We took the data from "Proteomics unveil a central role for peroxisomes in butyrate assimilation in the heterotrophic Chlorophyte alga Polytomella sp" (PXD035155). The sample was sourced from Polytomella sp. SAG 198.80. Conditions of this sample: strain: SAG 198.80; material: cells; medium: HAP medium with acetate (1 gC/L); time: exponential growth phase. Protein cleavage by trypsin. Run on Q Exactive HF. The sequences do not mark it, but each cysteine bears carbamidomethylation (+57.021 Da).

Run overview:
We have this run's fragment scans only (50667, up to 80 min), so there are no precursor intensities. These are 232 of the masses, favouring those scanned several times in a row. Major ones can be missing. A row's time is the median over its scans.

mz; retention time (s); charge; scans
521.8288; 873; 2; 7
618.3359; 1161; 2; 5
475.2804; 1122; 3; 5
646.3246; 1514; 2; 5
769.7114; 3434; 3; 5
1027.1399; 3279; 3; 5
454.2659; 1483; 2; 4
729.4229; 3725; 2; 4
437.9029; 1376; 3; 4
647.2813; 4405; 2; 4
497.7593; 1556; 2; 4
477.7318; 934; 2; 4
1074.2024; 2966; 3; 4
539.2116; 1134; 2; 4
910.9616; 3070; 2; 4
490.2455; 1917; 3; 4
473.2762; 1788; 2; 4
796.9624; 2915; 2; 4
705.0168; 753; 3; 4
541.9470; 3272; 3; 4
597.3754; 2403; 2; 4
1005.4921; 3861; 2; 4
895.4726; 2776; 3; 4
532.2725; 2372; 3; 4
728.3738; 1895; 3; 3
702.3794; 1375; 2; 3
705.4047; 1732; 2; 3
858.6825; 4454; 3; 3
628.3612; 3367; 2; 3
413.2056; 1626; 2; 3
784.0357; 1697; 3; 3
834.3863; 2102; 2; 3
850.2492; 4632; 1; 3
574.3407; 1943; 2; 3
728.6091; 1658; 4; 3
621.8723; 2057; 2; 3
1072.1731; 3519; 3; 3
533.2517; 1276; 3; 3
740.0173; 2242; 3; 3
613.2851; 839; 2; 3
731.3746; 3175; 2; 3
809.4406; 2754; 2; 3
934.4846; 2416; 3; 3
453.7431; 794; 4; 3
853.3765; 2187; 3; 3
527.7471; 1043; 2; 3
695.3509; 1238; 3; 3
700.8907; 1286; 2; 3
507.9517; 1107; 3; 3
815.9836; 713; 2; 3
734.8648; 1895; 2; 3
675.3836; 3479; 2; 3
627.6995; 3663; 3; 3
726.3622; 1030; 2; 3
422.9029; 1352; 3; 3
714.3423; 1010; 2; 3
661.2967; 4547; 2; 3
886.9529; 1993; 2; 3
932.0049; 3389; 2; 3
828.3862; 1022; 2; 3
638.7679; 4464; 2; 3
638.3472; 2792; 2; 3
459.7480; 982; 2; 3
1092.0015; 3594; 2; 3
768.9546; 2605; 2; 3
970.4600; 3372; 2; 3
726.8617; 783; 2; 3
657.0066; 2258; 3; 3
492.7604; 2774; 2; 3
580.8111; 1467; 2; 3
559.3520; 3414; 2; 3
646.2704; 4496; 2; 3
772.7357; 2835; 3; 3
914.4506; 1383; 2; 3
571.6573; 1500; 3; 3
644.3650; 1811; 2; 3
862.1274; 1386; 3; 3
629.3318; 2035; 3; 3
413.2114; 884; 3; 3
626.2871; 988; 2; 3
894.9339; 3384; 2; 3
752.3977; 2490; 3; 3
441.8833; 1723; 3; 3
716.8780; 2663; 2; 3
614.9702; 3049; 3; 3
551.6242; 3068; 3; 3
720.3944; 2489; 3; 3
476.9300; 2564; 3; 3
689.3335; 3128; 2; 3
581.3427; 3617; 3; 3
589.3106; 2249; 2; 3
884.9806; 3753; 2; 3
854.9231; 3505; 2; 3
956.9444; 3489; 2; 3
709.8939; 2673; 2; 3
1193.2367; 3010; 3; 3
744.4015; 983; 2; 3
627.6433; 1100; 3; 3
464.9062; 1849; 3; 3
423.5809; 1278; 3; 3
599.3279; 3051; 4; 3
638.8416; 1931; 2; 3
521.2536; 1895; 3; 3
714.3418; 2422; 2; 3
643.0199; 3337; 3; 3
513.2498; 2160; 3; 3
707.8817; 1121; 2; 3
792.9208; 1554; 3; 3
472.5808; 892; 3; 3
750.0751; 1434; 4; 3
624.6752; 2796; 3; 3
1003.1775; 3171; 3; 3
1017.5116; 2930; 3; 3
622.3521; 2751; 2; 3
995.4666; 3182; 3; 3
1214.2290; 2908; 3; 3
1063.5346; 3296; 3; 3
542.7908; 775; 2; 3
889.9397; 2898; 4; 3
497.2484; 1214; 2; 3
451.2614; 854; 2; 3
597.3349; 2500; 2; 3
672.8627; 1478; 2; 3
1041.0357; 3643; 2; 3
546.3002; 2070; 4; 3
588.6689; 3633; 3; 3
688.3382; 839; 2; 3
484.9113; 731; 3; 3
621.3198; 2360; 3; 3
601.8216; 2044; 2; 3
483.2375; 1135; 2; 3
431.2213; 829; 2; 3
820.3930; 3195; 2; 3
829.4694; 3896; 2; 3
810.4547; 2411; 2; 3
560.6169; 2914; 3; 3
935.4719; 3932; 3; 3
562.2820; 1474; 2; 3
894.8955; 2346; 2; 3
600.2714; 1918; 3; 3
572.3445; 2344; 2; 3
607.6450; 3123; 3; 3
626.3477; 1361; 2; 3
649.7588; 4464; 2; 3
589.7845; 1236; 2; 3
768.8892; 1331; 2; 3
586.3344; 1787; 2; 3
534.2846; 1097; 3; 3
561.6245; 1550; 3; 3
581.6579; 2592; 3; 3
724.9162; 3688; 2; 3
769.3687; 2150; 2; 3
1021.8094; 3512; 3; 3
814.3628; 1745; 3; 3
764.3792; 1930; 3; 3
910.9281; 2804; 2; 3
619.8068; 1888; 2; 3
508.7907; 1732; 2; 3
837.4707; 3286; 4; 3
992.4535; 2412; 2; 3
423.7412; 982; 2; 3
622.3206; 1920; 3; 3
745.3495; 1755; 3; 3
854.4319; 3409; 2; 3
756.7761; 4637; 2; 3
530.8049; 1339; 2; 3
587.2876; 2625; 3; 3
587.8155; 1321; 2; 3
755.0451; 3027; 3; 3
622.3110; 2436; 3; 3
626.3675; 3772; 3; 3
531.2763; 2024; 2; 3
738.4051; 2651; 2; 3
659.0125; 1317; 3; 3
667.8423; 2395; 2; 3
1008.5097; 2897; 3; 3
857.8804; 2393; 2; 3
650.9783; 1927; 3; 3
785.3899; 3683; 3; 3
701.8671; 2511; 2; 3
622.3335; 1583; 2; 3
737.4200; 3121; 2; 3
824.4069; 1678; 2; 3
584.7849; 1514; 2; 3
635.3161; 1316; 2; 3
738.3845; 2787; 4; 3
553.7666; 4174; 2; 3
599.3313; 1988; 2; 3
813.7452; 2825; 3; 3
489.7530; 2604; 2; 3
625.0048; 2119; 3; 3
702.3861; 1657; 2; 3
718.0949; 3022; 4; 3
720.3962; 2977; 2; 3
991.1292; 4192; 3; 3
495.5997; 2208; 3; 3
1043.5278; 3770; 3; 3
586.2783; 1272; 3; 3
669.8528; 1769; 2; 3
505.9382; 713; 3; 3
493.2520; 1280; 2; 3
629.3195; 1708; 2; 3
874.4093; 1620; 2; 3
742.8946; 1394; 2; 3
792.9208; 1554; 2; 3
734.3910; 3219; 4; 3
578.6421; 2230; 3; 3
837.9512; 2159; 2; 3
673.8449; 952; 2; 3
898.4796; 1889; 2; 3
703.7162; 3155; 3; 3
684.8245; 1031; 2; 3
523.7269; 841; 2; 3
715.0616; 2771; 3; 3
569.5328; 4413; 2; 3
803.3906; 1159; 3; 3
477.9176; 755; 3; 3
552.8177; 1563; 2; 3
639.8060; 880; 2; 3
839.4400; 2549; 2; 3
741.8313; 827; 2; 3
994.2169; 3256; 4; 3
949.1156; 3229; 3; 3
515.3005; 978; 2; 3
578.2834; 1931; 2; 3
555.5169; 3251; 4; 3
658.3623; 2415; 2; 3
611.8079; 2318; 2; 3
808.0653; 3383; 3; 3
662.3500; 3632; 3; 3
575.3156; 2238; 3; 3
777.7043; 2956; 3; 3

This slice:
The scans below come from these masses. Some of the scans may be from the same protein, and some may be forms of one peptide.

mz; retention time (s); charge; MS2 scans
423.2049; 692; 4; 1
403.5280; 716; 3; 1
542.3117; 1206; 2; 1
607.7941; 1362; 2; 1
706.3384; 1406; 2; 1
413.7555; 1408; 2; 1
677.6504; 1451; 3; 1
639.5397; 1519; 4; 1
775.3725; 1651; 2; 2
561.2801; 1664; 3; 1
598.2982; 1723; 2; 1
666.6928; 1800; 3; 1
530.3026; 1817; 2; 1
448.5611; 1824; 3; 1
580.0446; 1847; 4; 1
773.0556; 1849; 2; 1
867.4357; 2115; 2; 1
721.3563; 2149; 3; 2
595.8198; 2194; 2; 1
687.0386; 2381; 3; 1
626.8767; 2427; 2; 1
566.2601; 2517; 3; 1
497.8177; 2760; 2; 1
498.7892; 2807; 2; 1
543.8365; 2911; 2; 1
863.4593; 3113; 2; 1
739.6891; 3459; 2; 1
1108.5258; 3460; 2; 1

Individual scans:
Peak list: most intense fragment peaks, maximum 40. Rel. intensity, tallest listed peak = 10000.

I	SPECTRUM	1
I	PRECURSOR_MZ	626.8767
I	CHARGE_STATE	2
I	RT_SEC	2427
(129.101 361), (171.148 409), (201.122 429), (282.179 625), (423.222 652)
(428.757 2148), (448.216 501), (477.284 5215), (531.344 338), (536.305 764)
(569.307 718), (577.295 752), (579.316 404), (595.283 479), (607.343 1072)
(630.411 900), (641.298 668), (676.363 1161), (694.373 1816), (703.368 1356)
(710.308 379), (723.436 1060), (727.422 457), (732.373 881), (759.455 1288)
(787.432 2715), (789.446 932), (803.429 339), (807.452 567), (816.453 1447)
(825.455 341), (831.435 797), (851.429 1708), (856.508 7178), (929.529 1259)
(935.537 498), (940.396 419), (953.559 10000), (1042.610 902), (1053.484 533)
Leading candidate: IPLLIATDVAAR 90%
Protein: RNA helicase (PPAR00522_LOCUS9962, A0A7S0YFI4, Polytomella parva)
Peak assignments:
- y7, 703.368
- y8, 816.453
- y9, 929.529
- y10, 1042.610

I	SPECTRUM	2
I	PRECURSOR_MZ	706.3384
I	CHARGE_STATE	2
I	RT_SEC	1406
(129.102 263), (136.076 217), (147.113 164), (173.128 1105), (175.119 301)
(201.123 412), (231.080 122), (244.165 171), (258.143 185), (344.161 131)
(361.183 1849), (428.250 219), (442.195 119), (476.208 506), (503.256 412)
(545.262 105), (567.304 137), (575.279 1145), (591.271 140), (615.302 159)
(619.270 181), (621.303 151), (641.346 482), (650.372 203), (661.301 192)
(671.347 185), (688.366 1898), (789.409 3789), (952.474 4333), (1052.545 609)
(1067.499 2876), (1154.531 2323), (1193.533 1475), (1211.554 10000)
Leading candidate: SLGSDYTLVDGER 99%
Protein: Beta'-coat protein (PPAR00522_LOCUS19012, A0A7S0VFA5, Polytomella parva)
Peak assignments:
- y1, 175.119
- y3, 361.183
- y4, 476.208
- y5, 575.279
- y6, 688.366
- y7, 789.409
- y8, 952.474
- y9, 1067.499
- y10, 1154.531
- y11, 1211.554
- b2, 201.123
- b3, 258.143
- y11-H2O, 1193.533
- b5-H2O, 442.195
- a2, 173.128
- Y immonium, 136.076

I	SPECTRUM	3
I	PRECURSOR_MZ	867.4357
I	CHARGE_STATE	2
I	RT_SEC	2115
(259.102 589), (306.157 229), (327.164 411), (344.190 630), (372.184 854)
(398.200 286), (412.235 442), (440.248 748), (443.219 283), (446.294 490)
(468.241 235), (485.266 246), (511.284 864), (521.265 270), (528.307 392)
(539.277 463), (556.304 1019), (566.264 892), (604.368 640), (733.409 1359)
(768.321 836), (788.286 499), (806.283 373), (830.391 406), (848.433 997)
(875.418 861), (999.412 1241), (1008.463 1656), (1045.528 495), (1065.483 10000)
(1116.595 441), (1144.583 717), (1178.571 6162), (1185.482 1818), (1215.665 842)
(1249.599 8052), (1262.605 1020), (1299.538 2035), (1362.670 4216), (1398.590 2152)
Leading candidate: GSNLLAIGCDEGTSVIK 99%
Protein: Beta'-coat protein (PPAR00522_LOCUS19012, A0A7S0VFA5, Polytomella parva)
Peak assignments:
- y4, 446.294
- y6, 604.368
- y7, 733.409
- y8, 848.433
- y9, 1008.463
- y10, 1065.483
- y11, 1178.571
- y12, 1249.599
- y13, 1362.670
- b3, 259.102
- b4, 372.184
- b5, 485.266
- b6, 556.304
- b5-NH3, 468.241
- b6-NH3, 539.277
- a4, 344.190
- a6, 528.307

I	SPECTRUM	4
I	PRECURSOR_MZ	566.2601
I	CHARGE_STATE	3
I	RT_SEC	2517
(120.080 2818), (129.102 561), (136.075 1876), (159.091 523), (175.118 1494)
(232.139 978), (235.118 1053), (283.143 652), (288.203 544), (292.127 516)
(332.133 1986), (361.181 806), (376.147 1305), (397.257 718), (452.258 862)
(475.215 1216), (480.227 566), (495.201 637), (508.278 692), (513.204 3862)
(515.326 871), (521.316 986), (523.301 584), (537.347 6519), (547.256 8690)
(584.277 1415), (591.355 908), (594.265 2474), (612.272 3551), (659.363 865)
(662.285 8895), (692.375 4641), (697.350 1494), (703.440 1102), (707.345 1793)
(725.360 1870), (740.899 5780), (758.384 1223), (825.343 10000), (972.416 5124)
Leading candidate: HPDYVIFYDWEGR 99%
Protein: Beta'-coat protein (PPAR00522_LOCUS19012, A0A7S0VFA5, Polytomella parva)
Peak assignments:
- y1, 175.118
- y2, 232.139
- y3, 361.181
- y4, 547.256
- y5, 662.285
- y6, 825.343
- y7, 972.416
- b2, 235.118
- b4, 513.204
- b5, 612.272
- b6, 725.360
- y9-NH3^2+, 584.277
- b3-H2O, 332.133
- b5-H2O, 594.265
- b6-H2O, 707.345
- int PDY, 376.147
- int PDYV, 475.215
- F immonium, 120.080
- Y immonium, 136.075
- W immonium, 159.091

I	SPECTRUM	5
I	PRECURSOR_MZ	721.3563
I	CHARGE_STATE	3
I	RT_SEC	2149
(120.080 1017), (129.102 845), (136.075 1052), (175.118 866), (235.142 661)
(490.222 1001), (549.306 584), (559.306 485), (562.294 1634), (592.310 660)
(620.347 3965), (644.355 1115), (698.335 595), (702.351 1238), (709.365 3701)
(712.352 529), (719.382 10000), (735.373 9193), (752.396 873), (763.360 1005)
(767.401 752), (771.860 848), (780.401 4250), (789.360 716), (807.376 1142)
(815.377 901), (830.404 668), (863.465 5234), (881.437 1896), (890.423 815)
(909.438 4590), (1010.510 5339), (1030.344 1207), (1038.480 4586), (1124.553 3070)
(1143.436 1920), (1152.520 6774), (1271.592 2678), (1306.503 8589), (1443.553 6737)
Leading candidate: RIEYFAEENFKDANLFR 99%
Protein: Uncharacterized protein (PPAR00522_LOCUS16799, A0A7S0VD87, Polytomella parva)
Peak assignments:
- y1, 175.118
- y4, 549.306
- y5, 620.347
- y6, 735.373
- y7, 863.465
- b4, 562.294
- b5, 709.365
- b6, 780.401
- b7, 909.438
- b8, 1038.480
- b9, 1152.520
- b12^2+, 771.860
- b13^2+, 807.376
- F immonium, 120.080
- Y immonium, 136.075

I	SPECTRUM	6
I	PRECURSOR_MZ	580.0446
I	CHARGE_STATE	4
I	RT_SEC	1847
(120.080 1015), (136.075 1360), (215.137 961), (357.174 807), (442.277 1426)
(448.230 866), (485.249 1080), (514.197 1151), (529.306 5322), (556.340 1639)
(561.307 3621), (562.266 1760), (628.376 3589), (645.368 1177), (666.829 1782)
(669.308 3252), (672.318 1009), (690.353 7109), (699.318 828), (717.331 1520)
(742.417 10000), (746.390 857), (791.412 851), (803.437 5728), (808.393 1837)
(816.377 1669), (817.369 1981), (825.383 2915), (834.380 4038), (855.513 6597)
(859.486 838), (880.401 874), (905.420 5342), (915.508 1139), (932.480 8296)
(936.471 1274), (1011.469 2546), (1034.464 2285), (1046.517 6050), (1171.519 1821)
Leading candidate: ELALQIHEVLHEAGSQCQVR 90%
Protein: RNA helicase (PPAR00522_LOCUS9962, A0A7S0YFI4, Polytomella parva)
Peak assignments:
- y4, 562.266
- y7, 834.380
- y8, 905.420
- y9, 1034.464
- y10, 1171.519
- y14^2+, 825.383
- y7-H2O, 816.377
- y7-NH3, 817.369
- a2, 215.137

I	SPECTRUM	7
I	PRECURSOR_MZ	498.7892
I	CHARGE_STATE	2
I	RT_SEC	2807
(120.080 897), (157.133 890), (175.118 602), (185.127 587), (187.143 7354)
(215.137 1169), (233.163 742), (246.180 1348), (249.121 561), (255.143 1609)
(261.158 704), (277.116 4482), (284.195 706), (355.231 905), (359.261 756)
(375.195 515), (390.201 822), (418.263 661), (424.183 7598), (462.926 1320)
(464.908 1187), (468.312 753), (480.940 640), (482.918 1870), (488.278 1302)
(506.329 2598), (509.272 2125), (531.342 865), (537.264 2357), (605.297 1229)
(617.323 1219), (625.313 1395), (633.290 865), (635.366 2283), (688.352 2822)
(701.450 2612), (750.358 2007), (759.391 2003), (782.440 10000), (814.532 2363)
Leading candidate: TLFEFIVK 99%
Protein: RNA cytidine acetyltransferase (PPAR00522_LOCUS20104, A0A7S0VLN3, Polytomella parva)
Peak assignments:
- y2, 246.180
- y3, 359.261
- y4, 506.329
- y5, 635.366
- y6, 782.440
- b2, 215.137
- a2, 187.143
- int LFE, 390.201
- int FEF, 424.183
- int LFEF, 537.264
- F immonium, 120.080
Probably co-isolated: LEDPAVLAAELAER (3+, m/z 499.60): y1 175.118, y3 375.195, y4 488.278, y5 617.323, b6 625.313, y6 688.352, y7 759.391

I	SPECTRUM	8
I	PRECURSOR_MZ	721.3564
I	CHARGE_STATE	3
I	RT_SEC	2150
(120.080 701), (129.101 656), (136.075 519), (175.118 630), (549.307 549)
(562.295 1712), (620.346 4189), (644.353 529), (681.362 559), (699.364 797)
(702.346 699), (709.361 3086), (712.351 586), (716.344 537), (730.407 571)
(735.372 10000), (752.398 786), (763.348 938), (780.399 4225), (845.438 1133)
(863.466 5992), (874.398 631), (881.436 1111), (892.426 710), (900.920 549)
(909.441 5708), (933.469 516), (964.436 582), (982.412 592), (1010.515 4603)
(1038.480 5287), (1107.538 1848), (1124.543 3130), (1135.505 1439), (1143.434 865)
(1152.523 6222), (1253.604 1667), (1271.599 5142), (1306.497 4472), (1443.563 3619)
The same precursor as scan 5 and at about the same time. Recurring here: scan 5's b7, b8, b9, y1, y4, y5, y6 and y7.
Leading candidate: RIEYFAEENFKDANLFR 99%
Protein: Uncharacterized protein (PPAR00522_LOCUS16799, A0A7S0VD87, Polytomella parva)
Peak assignments:
- y1, 175.118
- y4, 549.307
- y5, 620.346
- y6, 735.372
- y7, 863.466
- b4, 562.295
- b5, 709.361
- b6, 780.399
- b7, 909.441
- b8, 1038.480
- b9, 1152.523
- b9-NH3, 1135.505
- b12-NH3^2+, 763.348
- a5, 681.362
- a6, 752.398
- F immonium, 120.080
- Y immonium, 136.075

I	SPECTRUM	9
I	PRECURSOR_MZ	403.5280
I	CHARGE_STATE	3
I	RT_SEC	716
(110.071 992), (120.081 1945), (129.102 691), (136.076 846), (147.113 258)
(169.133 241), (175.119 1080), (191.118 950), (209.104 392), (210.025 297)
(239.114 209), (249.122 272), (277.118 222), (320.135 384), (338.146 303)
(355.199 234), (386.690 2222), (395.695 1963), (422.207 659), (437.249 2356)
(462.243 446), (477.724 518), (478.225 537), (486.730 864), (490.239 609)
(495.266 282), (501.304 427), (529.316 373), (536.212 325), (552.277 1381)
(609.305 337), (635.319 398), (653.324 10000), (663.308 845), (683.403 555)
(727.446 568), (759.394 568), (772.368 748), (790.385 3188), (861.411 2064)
Leading candidate: AFEAHTDYVR 99%
Protein: Beta'-coat protein (PPAR00522_LOCUS19012, A0A7S0VFA5, Polytomella parva)
Peak assignments:
- y1, 175.119
- y3, 437.249
- y4, 552.277
- y5, 653.324
- y6, 790.385
- y6^2+, 395.695
- y5-H2O, 635.319
- y6-H2O, 772.368
- y6-H2O^2+, 386.690
- y7-H2O^2+, 422.207
- y8-H2O^2+, 486.730
- a2, 191.118
- int AH, 209.104
- int HT, 239.114
- int FE-CO, 249.122
- int FE, 277.118
- int EAH-H2O, 320.135
- int EAH, 338.146
- H immonium, 110.071
- F immonium, 120.081
- Y immonium, 136.076

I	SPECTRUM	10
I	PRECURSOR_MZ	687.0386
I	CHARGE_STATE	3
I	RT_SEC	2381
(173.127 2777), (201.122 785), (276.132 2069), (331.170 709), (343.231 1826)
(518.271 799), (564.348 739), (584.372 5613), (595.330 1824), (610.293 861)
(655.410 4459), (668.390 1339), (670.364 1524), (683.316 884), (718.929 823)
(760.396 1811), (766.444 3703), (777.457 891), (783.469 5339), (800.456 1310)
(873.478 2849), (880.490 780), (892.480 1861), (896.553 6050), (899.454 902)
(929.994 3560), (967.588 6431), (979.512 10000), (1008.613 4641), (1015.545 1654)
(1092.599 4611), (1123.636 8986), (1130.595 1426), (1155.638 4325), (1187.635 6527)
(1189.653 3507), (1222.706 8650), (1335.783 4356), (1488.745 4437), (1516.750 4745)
Compared with scan 2, the neutral mass is about 647.43 Da heavier. Shared peaks include scan 2's b2. Shifted by that mass: that scan's y3 to 1008.613 (y9 here), y4 to 1123.636 (y10 here), y5 to 1222.706 (y11 here), y6 to 1335.783 (y12 here).
Leading candidate: SLGSDYTLVDGERLPLPVK 90%
Protein: Beta'-coat protein (PPAR00522_LOCUS19012, A0A7S0VFA5, Polytomella parva)
Peak assignments:
- y3, 343.231
- y9, 1008.613
- y10, 1123.636
- y11, 1222.706
- y12, 1335.783
- y13^2+, 718.929
- y14^2+, 800.456
- y17^2+, 929.994
- b2, 201.122
- y16-H2O^2+, 892.480
- a2, 173.127

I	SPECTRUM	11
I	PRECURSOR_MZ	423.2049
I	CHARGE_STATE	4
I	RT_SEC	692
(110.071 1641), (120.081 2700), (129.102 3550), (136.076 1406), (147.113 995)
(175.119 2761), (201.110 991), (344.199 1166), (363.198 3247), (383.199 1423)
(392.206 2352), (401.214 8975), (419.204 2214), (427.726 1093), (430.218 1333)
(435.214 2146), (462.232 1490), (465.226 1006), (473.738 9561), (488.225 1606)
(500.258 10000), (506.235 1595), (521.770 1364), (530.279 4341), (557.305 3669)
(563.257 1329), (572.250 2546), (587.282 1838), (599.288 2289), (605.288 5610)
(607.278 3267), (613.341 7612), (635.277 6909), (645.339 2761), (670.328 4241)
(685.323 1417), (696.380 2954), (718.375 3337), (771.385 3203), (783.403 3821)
Leading candidate: FEHTGLSASM[Oxidation]LHSTR 90%
Protein: RNA helicase (PPAR00522_LOCUS9962, A0A7S0YFI4, Polytomella parva)
Peak assignments:
- y1, 175.119
- y3, 363.198
- y4, 500.258
- y5, 613.341
- b5, 572.250
- b6, 685.323
- y6-CH4SO, 696.380
- H immonium, 110.071
- F immonium, 120.081

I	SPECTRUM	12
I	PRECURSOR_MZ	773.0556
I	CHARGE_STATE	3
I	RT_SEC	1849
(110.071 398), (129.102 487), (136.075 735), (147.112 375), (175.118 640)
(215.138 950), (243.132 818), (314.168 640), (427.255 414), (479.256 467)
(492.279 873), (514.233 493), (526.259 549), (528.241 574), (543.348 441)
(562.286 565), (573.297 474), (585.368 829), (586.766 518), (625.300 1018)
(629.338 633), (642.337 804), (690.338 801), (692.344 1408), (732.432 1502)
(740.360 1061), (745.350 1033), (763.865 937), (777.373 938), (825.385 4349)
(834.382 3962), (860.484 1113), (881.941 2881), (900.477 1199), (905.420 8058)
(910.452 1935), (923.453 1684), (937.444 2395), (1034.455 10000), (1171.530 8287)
The same neutral mass as scan 6, at another charge and at about the same time. The peaks in common include that scan's y7, y8, y9, y10 and y14^2+.
Leading candidate: ELALQIHEVLHEAGSQCQVR 99%
Protein: RNA helicase (PPAR00522_LOCUS9962, A0A7S0YFI4, Polytomella parva)
Peak assignments:
- y1, 175.118
- y4, 562.286
- y5, 690.338
- y6, 777.373
- y7, 834.382
- y8, 905.420
- y9, 1034.455
- y10, 1171.530
- y12^2+, 692.344
- y14^2+, 825.385
- y15^2+, 881.941
- b2, 243.132
- b3, 314.168
- b4, 427.255
- y16-NH3^2+, 937.444
- a2, 215.138
- int IHEV, 479.256
- H immonium, 110.071

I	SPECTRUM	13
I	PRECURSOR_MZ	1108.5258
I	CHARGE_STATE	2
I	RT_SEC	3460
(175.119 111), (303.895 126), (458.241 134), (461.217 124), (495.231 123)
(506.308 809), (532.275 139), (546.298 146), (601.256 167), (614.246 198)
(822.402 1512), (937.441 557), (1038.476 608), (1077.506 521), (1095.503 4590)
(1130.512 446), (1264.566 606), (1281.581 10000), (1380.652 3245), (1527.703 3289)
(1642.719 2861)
Leading candidate: AFGQGLDFVWGTDSNDFALR 99%
Protein: Beta'-coat protein (PPAR00522_LOCUS19012, A0A7S0VFA5, Polytomella parva)
Peak assignments:
- y1, 175.119
- y4, 506.308
- y7, 822.402
- y8, 937.441
- y9, 1038.476
- y10, 1095.503
- y11, 1281.581
- y12, 1380.652
- y13, 1527.703
- y14, 1642.719
- b5, 461.217
- y10-H2O, 1077.506
- y11-NH3, 1264.566

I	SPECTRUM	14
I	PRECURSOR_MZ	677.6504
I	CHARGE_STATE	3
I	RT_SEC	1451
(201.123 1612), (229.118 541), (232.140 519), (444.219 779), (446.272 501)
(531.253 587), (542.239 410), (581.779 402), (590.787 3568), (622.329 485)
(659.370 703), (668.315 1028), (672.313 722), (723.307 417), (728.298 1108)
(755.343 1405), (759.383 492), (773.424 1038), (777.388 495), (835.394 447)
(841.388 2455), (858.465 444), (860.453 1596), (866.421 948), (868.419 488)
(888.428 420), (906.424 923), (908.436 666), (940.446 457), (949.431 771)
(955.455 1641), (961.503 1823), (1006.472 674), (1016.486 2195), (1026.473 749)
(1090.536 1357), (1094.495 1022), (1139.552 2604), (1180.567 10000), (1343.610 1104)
Leading candidate: DLGSSDLYPQSLSHSPN[Deamidated]GR 98%
Protein: Beta'-coat protein (PPAR00522_LOCUS19012, A0A7S0VFA5, Polytomella parva)
Peak assignments:
- y2, 232.140
- y4, 444.219
- y5, 531.253
- y6, 668.315
- y7, 755.343
- y8, 868.419
- y9, 955.455
- y11, 1180.567
- y11^2+, 590.787
- y12, 1343.610
- y12^2+, 672.313
- b2, 229.118
- y11-H2O^2+, 581.779
- a2, 201.123

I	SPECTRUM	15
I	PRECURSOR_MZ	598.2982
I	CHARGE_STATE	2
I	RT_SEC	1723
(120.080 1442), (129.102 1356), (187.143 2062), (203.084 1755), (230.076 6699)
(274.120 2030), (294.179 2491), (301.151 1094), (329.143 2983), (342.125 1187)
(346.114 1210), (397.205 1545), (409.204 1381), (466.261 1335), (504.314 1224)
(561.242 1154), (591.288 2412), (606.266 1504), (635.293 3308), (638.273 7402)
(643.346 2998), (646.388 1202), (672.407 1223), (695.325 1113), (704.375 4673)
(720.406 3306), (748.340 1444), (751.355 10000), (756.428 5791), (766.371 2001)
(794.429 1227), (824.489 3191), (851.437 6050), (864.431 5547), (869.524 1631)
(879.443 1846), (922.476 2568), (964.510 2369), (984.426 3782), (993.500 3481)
Leading candidate: MAAAFLCNAVK 99%
Protein: RNA helicase (PPAR00522_LOCUS9962, A0A7S0YFI4, Polytomella parva)
Peak assignments:
- y5, 591.288
- y6, 704.375
- y7, 851.437
- y8, 922.476
- y9, 993.500
- b2, 203.084
- b3, 274.120
- y1-H2O, 129.102
- int CNA, 346.114
- F immonium, 120.080

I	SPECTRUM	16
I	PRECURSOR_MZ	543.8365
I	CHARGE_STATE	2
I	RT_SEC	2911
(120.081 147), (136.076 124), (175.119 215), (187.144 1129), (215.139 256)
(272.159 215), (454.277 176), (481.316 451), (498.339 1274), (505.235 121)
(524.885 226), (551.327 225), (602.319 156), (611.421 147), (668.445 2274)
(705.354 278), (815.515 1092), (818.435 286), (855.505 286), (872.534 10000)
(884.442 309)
Leading candidate: TLGFGLPIIR 99%
Protein: RNA helicase (PPAR00522_LOCUS9962, A0A7S0YFI4, Polytomella parva)
Peak assignments:
- y1, 175.119
- y4, 498.339
- y5, 611.421
- y6, 668.445
- y7, 815.515
- y8, 872.534
- b2, 215.139
- b3, 272.159
- y4-NH3, 481.316
- y8-NH3, 855.505
- a2, 187.144
- F immonium, 120.081

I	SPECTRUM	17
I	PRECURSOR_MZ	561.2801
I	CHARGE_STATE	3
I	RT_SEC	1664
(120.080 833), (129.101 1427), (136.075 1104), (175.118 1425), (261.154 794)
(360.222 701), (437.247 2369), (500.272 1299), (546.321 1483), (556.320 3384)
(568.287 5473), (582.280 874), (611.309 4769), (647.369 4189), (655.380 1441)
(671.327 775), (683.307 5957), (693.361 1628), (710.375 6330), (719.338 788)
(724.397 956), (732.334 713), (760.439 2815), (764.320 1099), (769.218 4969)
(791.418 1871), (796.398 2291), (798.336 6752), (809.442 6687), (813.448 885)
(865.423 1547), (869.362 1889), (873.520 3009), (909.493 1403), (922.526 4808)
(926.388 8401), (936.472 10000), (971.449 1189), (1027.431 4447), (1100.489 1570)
Leading candidate: KQWIVTGADDMYVR 99%
Protein: Beta'-coat protein (PPAR00522_LOCUS19012, A0A7S0VFA5, Polytomella parva)
Peak assignments:
- y1, 175.118
- y3, 437.247
- y4, 568.287
- y5, 683.307
- y6, 798.336
- y7, 869.362
- y8, 926.388
- y9, 1027.431
- b4, 556.320
- b5, 655.380
- b7, 813.448
- b9^2+, 500.272
- y11-H2O^2+, 611.309
- b2-H2O^2+, 120.080
- Y immonium, 136.075
Probably co-isolated: KPEQQVVLLTSVVNK (3+, m/z 561.33): y2 261.154, y3 360.222, y5 546.321, y6 647.369, b6 710.375, b7 809.442, b8 922.526

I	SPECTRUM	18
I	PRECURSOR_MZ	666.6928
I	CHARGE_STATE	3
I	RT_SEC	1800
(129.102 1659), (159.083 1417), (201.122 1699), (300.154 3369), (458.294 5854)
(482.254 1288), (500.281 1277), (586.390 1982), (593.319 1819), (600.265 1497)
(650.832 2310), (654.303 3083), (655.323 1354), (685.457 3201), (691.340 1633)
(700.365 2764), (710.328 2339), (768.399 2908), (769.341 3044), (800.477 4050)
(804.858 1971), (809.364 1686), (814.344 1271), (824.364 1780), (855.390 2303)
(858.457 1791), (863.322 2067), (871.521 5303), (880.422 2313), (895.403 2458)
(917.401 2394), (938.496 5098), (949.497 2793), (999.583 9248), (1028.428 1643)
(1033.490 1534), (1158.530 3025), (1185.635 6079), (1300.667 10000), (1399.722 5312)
Leading candidate: ADLVTVVDGEGAADVKPITK 99%
Protein: RNA helicase (PPAR00522_LOCUS9962, A0A7S0YFI4, Polytomella parva)
Peak assignments:
- y4, 458.294
- y5, 586.390
- y6, 685.457
- y7, 800.477
- y8, 871.521
- y10, 999.583
- y12, 1185.635
- y12^2+, 593.319
- y13, 1300.667
- y13^2+, 650.832
- y14, 1399.722
- y14^2+, 700.365
- b3, 300.154
- b5, 500.281
- y1-H2O, 129.102
- b5-H2O, 482.254
- int VT, 201.122

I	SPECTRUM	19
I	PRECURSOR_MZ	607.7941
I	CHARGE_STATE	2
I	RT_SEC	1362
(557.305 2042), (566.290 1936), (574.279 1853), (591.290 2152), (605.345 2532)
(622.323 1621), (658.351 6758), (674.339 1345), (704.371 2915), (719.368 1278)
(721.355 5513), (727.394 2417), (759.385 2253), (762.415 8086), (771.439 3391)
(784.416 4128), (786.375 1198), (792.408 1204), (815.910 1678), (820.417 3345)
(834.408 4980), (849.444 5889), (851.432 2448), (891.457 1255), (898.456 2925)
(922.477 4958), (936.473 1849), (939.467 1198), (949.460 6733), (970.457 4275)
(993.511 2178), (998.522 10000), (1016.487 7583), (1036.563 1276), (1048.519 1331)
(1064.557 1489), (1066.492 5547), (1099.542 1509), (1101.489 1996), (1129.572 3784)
Leading candidate: M[Oxidation]AAAFLCNAVK as its M+3 isotope 99%
Protein: RNA helicase (PPAR00522_LOCUS9962, A0A7S0YFI4, Polytomella parva)
Peak assignments:
- y5, 591.290
- y6, 704.371
- y7, 851.432
- y8, 922.477
- y9, 993.511
- y10, 1064.557
- y7-NH3, 834.408
- b6-CH4SO, 557.305

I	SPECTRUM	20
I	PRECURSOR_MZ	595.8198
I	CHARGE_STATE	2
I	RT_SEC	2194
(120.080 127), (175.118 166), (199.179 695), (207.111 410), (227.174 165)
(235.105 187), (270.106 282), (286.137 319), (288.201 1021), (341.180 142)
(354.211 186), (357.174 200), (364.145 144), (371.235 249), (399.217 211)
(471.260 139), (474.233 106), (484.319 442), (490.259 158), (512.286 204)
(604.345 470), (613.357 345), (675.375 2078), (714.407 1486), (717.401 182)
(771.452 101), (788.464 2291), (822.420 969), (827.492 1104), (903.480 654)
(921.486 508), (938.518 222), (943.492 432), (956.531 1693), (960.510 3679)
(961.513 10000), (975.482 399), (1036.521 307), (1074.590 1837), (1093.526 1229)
Leading candidate: SFEITELPVR 99%
Protein: Beta'-coat protein (PPAR00522_LOCUS19012, A0A7S0VFA5, Polytomella parva)
Peak assignments:
- y1, 175.118
- y3, 371.235
- y4, 484.319
- y5, 613.357
- y6, 714.407
- y7, 827.492
- y8, 956.531
- b2, 235.105
- b3, 364.145
- y3-NH3, 354.211
- y8-H2O, 938.518
- a2, 207.111
- F immonium, 120.080

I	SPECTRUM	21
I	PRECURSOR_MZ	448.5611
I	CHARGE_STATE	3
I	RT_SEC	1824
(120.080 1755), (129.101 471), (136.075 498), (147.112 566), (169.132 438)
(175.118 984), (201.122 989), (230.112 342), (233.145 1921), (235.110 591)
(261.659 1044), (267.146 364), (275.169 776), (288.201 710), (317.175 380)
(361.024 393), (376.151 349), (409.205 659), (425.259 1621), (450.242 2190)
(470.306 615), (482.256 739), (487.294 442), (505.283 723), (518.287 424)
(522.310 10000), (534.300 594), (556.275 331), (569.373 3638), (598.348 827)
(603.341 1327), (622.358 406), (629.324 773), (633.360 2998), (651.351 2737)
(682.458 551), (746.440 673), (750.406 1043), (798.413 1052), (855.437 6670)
Leading candidate: M[Oxidation]LDLGFEPHIR 99%
Protein: RNA helicase (PPAR00522_LOCUS9962, A0A7S0YFI4, Polytomella parva)
Peak assignments:
- y1, 175.118
- y2, 288.201
- y3, 425.259
- y4, 522.310
- y4^2+, 261.659
- y5, 651.351
- y6, 798.413
- y7, 855.437
- b3, 376.151
- y4-NH3, 505.283
- y5-H2O^2+, 317.175
- b5-CH4SO, 482.256
- b6-CH4SO, 629.324
- F immonium, 120.080

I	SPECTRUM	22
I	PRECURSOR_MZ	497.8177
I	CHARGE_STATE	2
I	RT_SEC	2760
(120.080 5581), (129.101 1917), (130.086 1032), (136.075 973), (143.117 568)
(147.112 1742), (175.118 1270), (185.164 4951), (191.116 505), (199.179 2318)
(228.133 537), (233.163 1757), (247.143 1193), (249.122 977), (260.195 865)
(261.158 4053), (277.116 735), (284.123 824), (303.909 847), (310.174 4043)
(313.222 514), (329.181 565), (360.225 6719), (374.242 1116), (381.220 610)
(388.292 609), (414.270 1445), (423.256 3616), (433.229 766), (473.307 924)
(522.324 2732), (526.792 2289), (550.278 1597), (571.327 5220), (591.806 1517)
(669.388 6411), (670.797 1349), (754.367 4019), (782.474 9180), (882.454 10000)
Leading candidate: VIIFVLYK 99%
Protein: RNA helicase (PPAR00522_LOCUS9962, A0A7S0YFI4, Polytomella parva)
Peak assignments:
- y1, 147.112
- y2, 310.174
- y3, 423.256
- y4, 522.324
- y5, 669.388
- y6, 782.474
- b4, 473.307
- y1-H2O, 129.101
- y1-NH3, 130.086
- a2, 185.164
- int IF-CO, 233.163
- int FV, 247.143
- int IF, 261.158
- int IFV, 360.225
- int IIF, 374.242
- F immonium, 120.080
- Y immonium, 136.075

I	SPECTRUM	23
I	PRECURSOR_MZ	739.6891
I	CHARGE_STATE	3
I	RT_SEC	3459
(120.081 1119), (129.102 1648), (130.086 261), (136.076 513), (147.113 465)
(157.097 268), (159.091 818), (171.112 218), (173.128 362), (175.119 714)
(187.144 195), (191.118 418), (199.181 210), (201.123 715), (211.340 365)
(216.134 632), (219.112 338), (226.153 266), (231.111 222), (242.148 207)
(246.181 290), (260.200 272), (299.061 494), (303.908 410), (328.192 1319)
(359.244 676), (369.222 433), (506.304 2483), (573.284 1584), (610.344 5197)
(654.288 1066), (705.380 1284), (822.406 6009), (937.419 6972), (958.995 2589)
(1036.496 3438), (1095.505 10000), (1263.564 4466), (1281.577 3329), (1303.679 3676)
Leading candidate: AFGQGLDFVWGTDSNDFALR as its M+1 isotope 90%
Protein: Beta'-coat protein (PPAR00522_LOCUS19012, A0A7S0VFA5, Polytomella parva)
Peak assignments:
- y1, 175.119
- y3, 359.244
- y4, 506.304
- y7, 822.406
- y8, 937.419
- y10, 1095.505
- y11, 1281.577
- b2, 219.112
- y11-H2O, 1263.564
- a2, 191.118
- int GL, 171.112
- F immonium, 120.081
- W immonium, 159.091

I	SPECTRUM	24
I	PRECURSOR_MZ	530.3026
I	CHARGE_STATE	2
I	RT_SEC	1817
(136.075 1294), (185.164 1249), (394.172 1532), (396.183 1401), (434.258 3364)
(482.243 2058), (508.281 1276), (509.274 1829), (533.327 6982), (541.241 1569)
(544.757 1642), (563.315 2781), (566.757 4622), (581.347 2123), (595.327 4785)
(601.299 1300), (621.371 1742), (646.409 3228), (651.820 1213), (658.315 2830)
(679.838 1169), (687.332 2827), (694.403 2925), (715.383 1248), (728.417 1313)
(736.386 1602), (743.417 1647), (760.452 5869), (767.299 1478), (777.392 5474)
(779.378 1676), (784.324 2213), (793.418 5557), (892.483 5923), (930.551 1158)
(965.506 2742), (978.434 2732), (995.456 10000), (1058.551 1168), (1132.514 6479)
Leading candidate: EGLNIVSSLK 99%
Protein: J domain-containing protein (PPAR00522_LOCUS21891, A0A7S0VPK8, Polytomella parva)
Peak assignments:
- y4, 434.258
- y5, 533.327
- y6, 646.409
- y7, 760.452
- y9, 930.551
- b4-H2O, 396.183
- b5-H2O, 509.274

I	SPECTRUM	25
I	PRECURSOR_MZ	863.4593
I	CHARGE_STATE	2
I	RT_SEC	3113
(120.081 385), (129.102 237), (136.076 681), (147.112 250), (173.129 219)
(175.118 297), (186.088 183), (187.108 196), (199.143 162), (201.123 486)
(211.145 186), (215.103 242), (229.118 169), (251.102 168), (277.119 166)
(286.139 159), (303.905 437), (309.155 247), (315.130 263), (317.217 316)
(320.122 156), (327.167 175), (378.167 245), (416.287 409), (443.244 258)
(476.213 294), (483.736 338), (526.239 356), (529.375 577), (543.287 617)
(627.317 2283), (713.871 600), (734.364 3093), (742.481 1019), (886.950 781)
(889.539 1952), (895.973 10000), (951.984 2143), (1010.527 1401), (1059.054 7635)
Leading candidate: VDYSSDGLFGGVLVAVK 99%
Protein: Beta'-coat protein (PPAR00522_LOCUS19012, A0A7S0VFA5, Polytomella parva)
Peak assignments:
- y1, 147.112
- y3, 317.217
- y4, 416.287
- y5, 529.375
- y8, 742.481
- y9, 889.539
- b2, 215.103
- b3, 378.167
- y1-H2O, 129.102
- a2, 187.108
- F immonium, 120.081
- Y immonium, 136.076

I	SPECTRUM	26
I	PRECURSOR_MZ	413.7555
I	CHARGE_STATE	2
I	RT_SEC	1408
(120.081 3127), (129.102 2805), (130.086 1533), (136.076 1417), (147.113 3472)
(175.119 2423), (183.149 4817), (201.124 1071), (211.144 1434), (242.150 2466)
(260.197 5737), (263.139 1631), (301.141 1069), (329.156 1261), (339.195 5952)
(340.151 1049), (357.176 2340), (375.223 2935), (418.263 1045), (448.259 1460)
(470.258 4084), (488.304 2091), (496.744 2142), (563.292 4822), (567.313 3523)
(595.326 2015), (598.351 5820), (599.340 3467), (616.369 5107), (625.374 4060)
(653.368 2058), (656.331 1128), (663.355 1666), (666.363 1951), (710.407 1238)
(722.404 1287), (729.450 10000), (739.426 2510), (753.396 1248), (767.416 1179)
Leading candidate: PLQLDIK 99%
Protein: Beta'-coat protein (PPAR00522_LOCUS19012, A0A7S0VFA5, Polytomella parva)
Peak assignments:
- y1, 147.113
- y2, 260.197
- y3, 375.223
- y4, 488.304
- y5, 616.369
- y6, 729.450
- b2, 211.144
- b5, 567.313
- y1-H2O, 129.102
- y1-NH3, 130.086
- y5-H2O, 598.351
- y5-NH3, 599.340
- a2, 183.149
- int LQ, 242.150
- int QLD, 357.176
- int LQLD, 470.258
Probably co-isolated: ASAFGLMK (2+, m/z 412.72): y4 448.259, y5 595.326, y6 666.363, y7 753.396

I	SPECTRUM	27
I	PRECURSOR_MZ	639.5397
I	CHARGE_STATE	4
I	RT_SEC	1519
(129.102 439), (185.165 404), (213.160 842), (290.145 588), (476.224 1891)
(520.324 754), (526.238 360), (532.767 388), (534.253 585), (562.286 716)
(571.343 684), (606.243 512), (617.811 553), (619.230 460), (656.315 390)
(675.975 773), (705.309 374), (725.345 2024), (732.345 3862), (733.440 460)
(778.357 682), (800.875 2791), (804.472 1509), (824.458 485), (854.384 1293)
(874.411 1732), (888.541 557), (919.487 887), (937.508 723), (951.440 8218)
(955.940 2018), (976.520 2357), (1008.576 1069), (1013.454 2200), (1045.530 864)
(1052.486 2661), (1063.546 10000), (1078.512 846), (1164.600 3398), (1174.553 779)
Leading candidate: GVNCVDYFHGGDRPYLVSGGDDR 90%
Protein: Beta'-coat protein (PPAR00522_LOCUS19012, A0A7S0VFA5, Polytomella parva)
Peak assignments:
- y2, 290.145
- y6, 606.243
- y7, 705.309
- y10, 1078.512
- y11^2+, 617.811
- y14^2+, 732.345
- y15^2+, 800.875
- y15^3+, 534.253
- y16^2+, 874.411
- y17^2+, 955.940
- y18^2+, 1013.454
- y18^3+, 675.975
- a2, 129.102
Probably co-isolated: ITSGDANVFVVR (2+, m/z 639.35): y4 520.324, y7 804.472, y9 976.520, y10 1063.546, y11 1164.600

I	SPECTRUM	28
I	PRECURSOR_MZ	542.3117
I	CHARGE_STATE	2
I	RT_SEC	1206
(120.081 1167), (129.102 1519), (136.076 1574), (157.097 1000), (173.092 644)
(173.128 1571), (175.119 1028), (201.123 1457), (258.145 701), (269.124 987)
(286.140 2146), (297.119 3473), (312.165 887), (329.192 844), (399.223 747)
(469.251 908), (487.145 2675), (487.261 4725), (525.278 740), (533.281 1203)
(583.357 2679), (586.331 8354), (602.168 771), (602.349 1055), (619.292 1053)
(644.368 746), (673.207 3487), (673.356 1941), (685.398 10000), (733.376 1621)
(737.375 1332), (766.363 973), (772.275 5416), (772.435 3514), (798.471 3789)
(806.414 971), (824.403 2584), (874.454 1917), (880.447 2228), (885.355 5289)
Leading candidate: GVEIVVGTPGR 99%
Protein: RNA helicase (PPAR00522_LOCUS9962, A0A7S0YFI4, Polytomella parva)
Peak assignments:
- y1, 175.119
- y3, 329.192
- y5, 487.261
- y6, 586.331
- y7, 685.398
- b2, 157.097
- b3, 286.140
- b4, 399.223
- y3-NH3, 312.165
- y5-H2O, 469.251
- a2, 129.102
- a3, 258.145

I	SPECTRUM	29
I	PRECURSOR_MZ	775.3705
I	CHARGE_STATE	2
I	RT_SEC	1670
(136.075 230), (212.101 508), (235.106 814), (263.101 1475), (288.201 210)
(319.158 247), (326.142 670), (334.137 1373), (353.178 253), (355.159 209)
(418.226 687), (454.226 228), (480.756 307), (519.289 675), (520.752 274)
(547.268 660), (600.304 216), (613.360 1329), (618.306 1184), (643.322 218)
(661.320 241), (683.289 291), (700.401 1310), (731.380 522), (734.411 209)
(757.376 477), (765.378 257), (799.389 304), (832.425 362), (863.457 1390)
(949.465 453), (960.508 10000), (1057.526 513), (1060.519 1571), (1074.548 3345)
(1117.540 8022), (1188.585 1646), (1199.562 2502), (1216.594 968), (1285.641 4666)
Leading candidate: DFAVGGGNTLAEVGDK 99%
Protein: RNA helicase (PPAR00522_LOCUS9962, A0A7S0YFI4, Polytomella parva)
Peak assignments:
- y3, 319.158
- y4, 418.226
- y5, 547.268
- y6, 618.306
- y11, 1060.519
- y12, 1117.540
- b2, 263.101
- b3, 334.137
- a2, 235.106

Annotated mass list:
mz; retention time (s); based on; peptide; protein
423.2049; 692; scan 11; FEHTGLSASM[Oxidation]LHSTR; RNA helicase (A0A7S0YFI4)
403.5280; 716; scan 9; AFEAHTDYVR; Beta'-coat protein (A0A7S0VFA5)
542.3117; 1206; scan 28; GVEIVVGTPGR; RNA helicase (A0A7S0YFI4)
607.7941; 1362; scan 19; M[Oxidation]AAAFLCNAVK as its M+3 isotope; RNA helicase (A0A7S0YFI4)
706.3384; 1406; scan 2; SLGSDYTLVDGER; Beta'-coat protein (A0A7S0VFA5)
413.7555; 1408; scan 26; PLQLDIK; Beta'-coat protein (A0A7S0VFA5)
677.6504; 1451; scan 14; DLGSSDLYPQSLSHSPN[Deamidated]GR; Beta'-coat protein (A0A7S0VFA5)
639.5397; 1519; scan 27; GVNCVDYFHGGDRPYLVSGGDDR; Beta'-coat protein (A0A7S0VFA5)
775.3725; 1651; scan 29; DFAVGGGNTLAEVGDK; RNA helicase (A0A7S0YFI4)
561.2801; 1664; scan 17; KQWIVTGADDMYVR; Beta'-coat protein (A0A7S0VFA5)
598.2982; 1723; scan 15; MAAAFLCNAVK; RNA helicase (A0A7S0YFI4)
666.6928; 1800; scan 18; ADLVTVVDGEGAADVKPITK; RNA helicase (A0A7S0YFI4)
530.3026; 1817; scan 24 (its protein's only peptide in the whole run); EGLNIVSSLK; J domain-containing protein (A0A7S0VPK8) (rests on one peptide)
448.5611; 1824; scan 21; M[Oxidation]LDLGFEPHIR; RNA helicase (A0A7S0YFI4)
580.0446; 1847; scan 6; ELALQIHEVLHEAGSQCQVR; RNA helicase (A0A7S0YFI4)
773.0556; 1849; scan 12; ELALQIHEVLHEAGSQCQVR; RNA helicase (A0A7S0YFI4)
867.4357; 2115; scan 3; GSNLLAIGCDEGTSVIK; Beta'-coat protein (A0A7S0VFA5)
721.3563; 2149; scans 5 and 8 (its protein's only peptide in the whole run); RIEYFAEENFKDANLFR; Uncharacterized protein (A0A7S0VD87) (rests on one peptide)
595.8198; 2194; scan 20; SFEITELPVR; Beta'-coat protein (A0A7S0VFA5)
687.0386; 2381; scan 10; SLGSDYTLVDGERLPLPVK; Beta'-coat protein (A0A7S0VFA5)
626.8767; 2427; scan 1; IPLLIATDVAAR; RNA helicase (A0A7S0YFI4)
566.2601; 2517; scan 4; HPDYVIFYDWEGR; Beta'-coat protein (A0A7S0VFA5)
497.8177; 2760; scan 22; VIIFVLYK; RNA helicase (A0A7S0YFI4)
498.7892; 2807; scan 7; TLFEFIVK; RNA cytidine acetyltransferase (A0A7S0VLN3)
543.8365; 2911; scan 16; TLGFGLPIIR; RNA helicase (A0A7S0YFI4)
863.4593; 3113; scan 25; VDYSSDGLFGGVLVAVK; Beta'-coat protein (A0A7S0VFA5)
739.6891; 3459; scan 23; AFGQGLDFVWGTDSNDFALR as its M+1 isotope; Beta'-coat protein (A0A7S0VFA5)
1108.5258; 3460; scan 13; AFGQGLDFVWGTDSNDFALR; Beta'-coat protein (A0A7S0VFA5)

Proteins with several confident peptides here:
- Scans 1, 6, 11, 12, 15, 16, 18, 19, 21, 22, 28 and 29: 10 peptides of RNA helicase (PPAR00522_LOCUS9962, A0A7S0YFI4, Polytomella parva). These scans cover residues 105-120, 153-187, 220-229, 255-274, 294-304, 330-340, 366-376, 421-428 and 469-480 of its 587 residues.
- Scans 2, 3, 4, 9, 10, 13, 14, 17, 20, 23, 25, 26 and 27: 12 peptides of Beta'-coat protein (PPAR00522_LOCUS19012, A0A7S0VFA5, Polytomella parva). These scans cover residues 2-8, 52-61, 69-82, 94-103, 187-209, 282-298, 329-366, 388-407 and 427-456 of its 513 residues.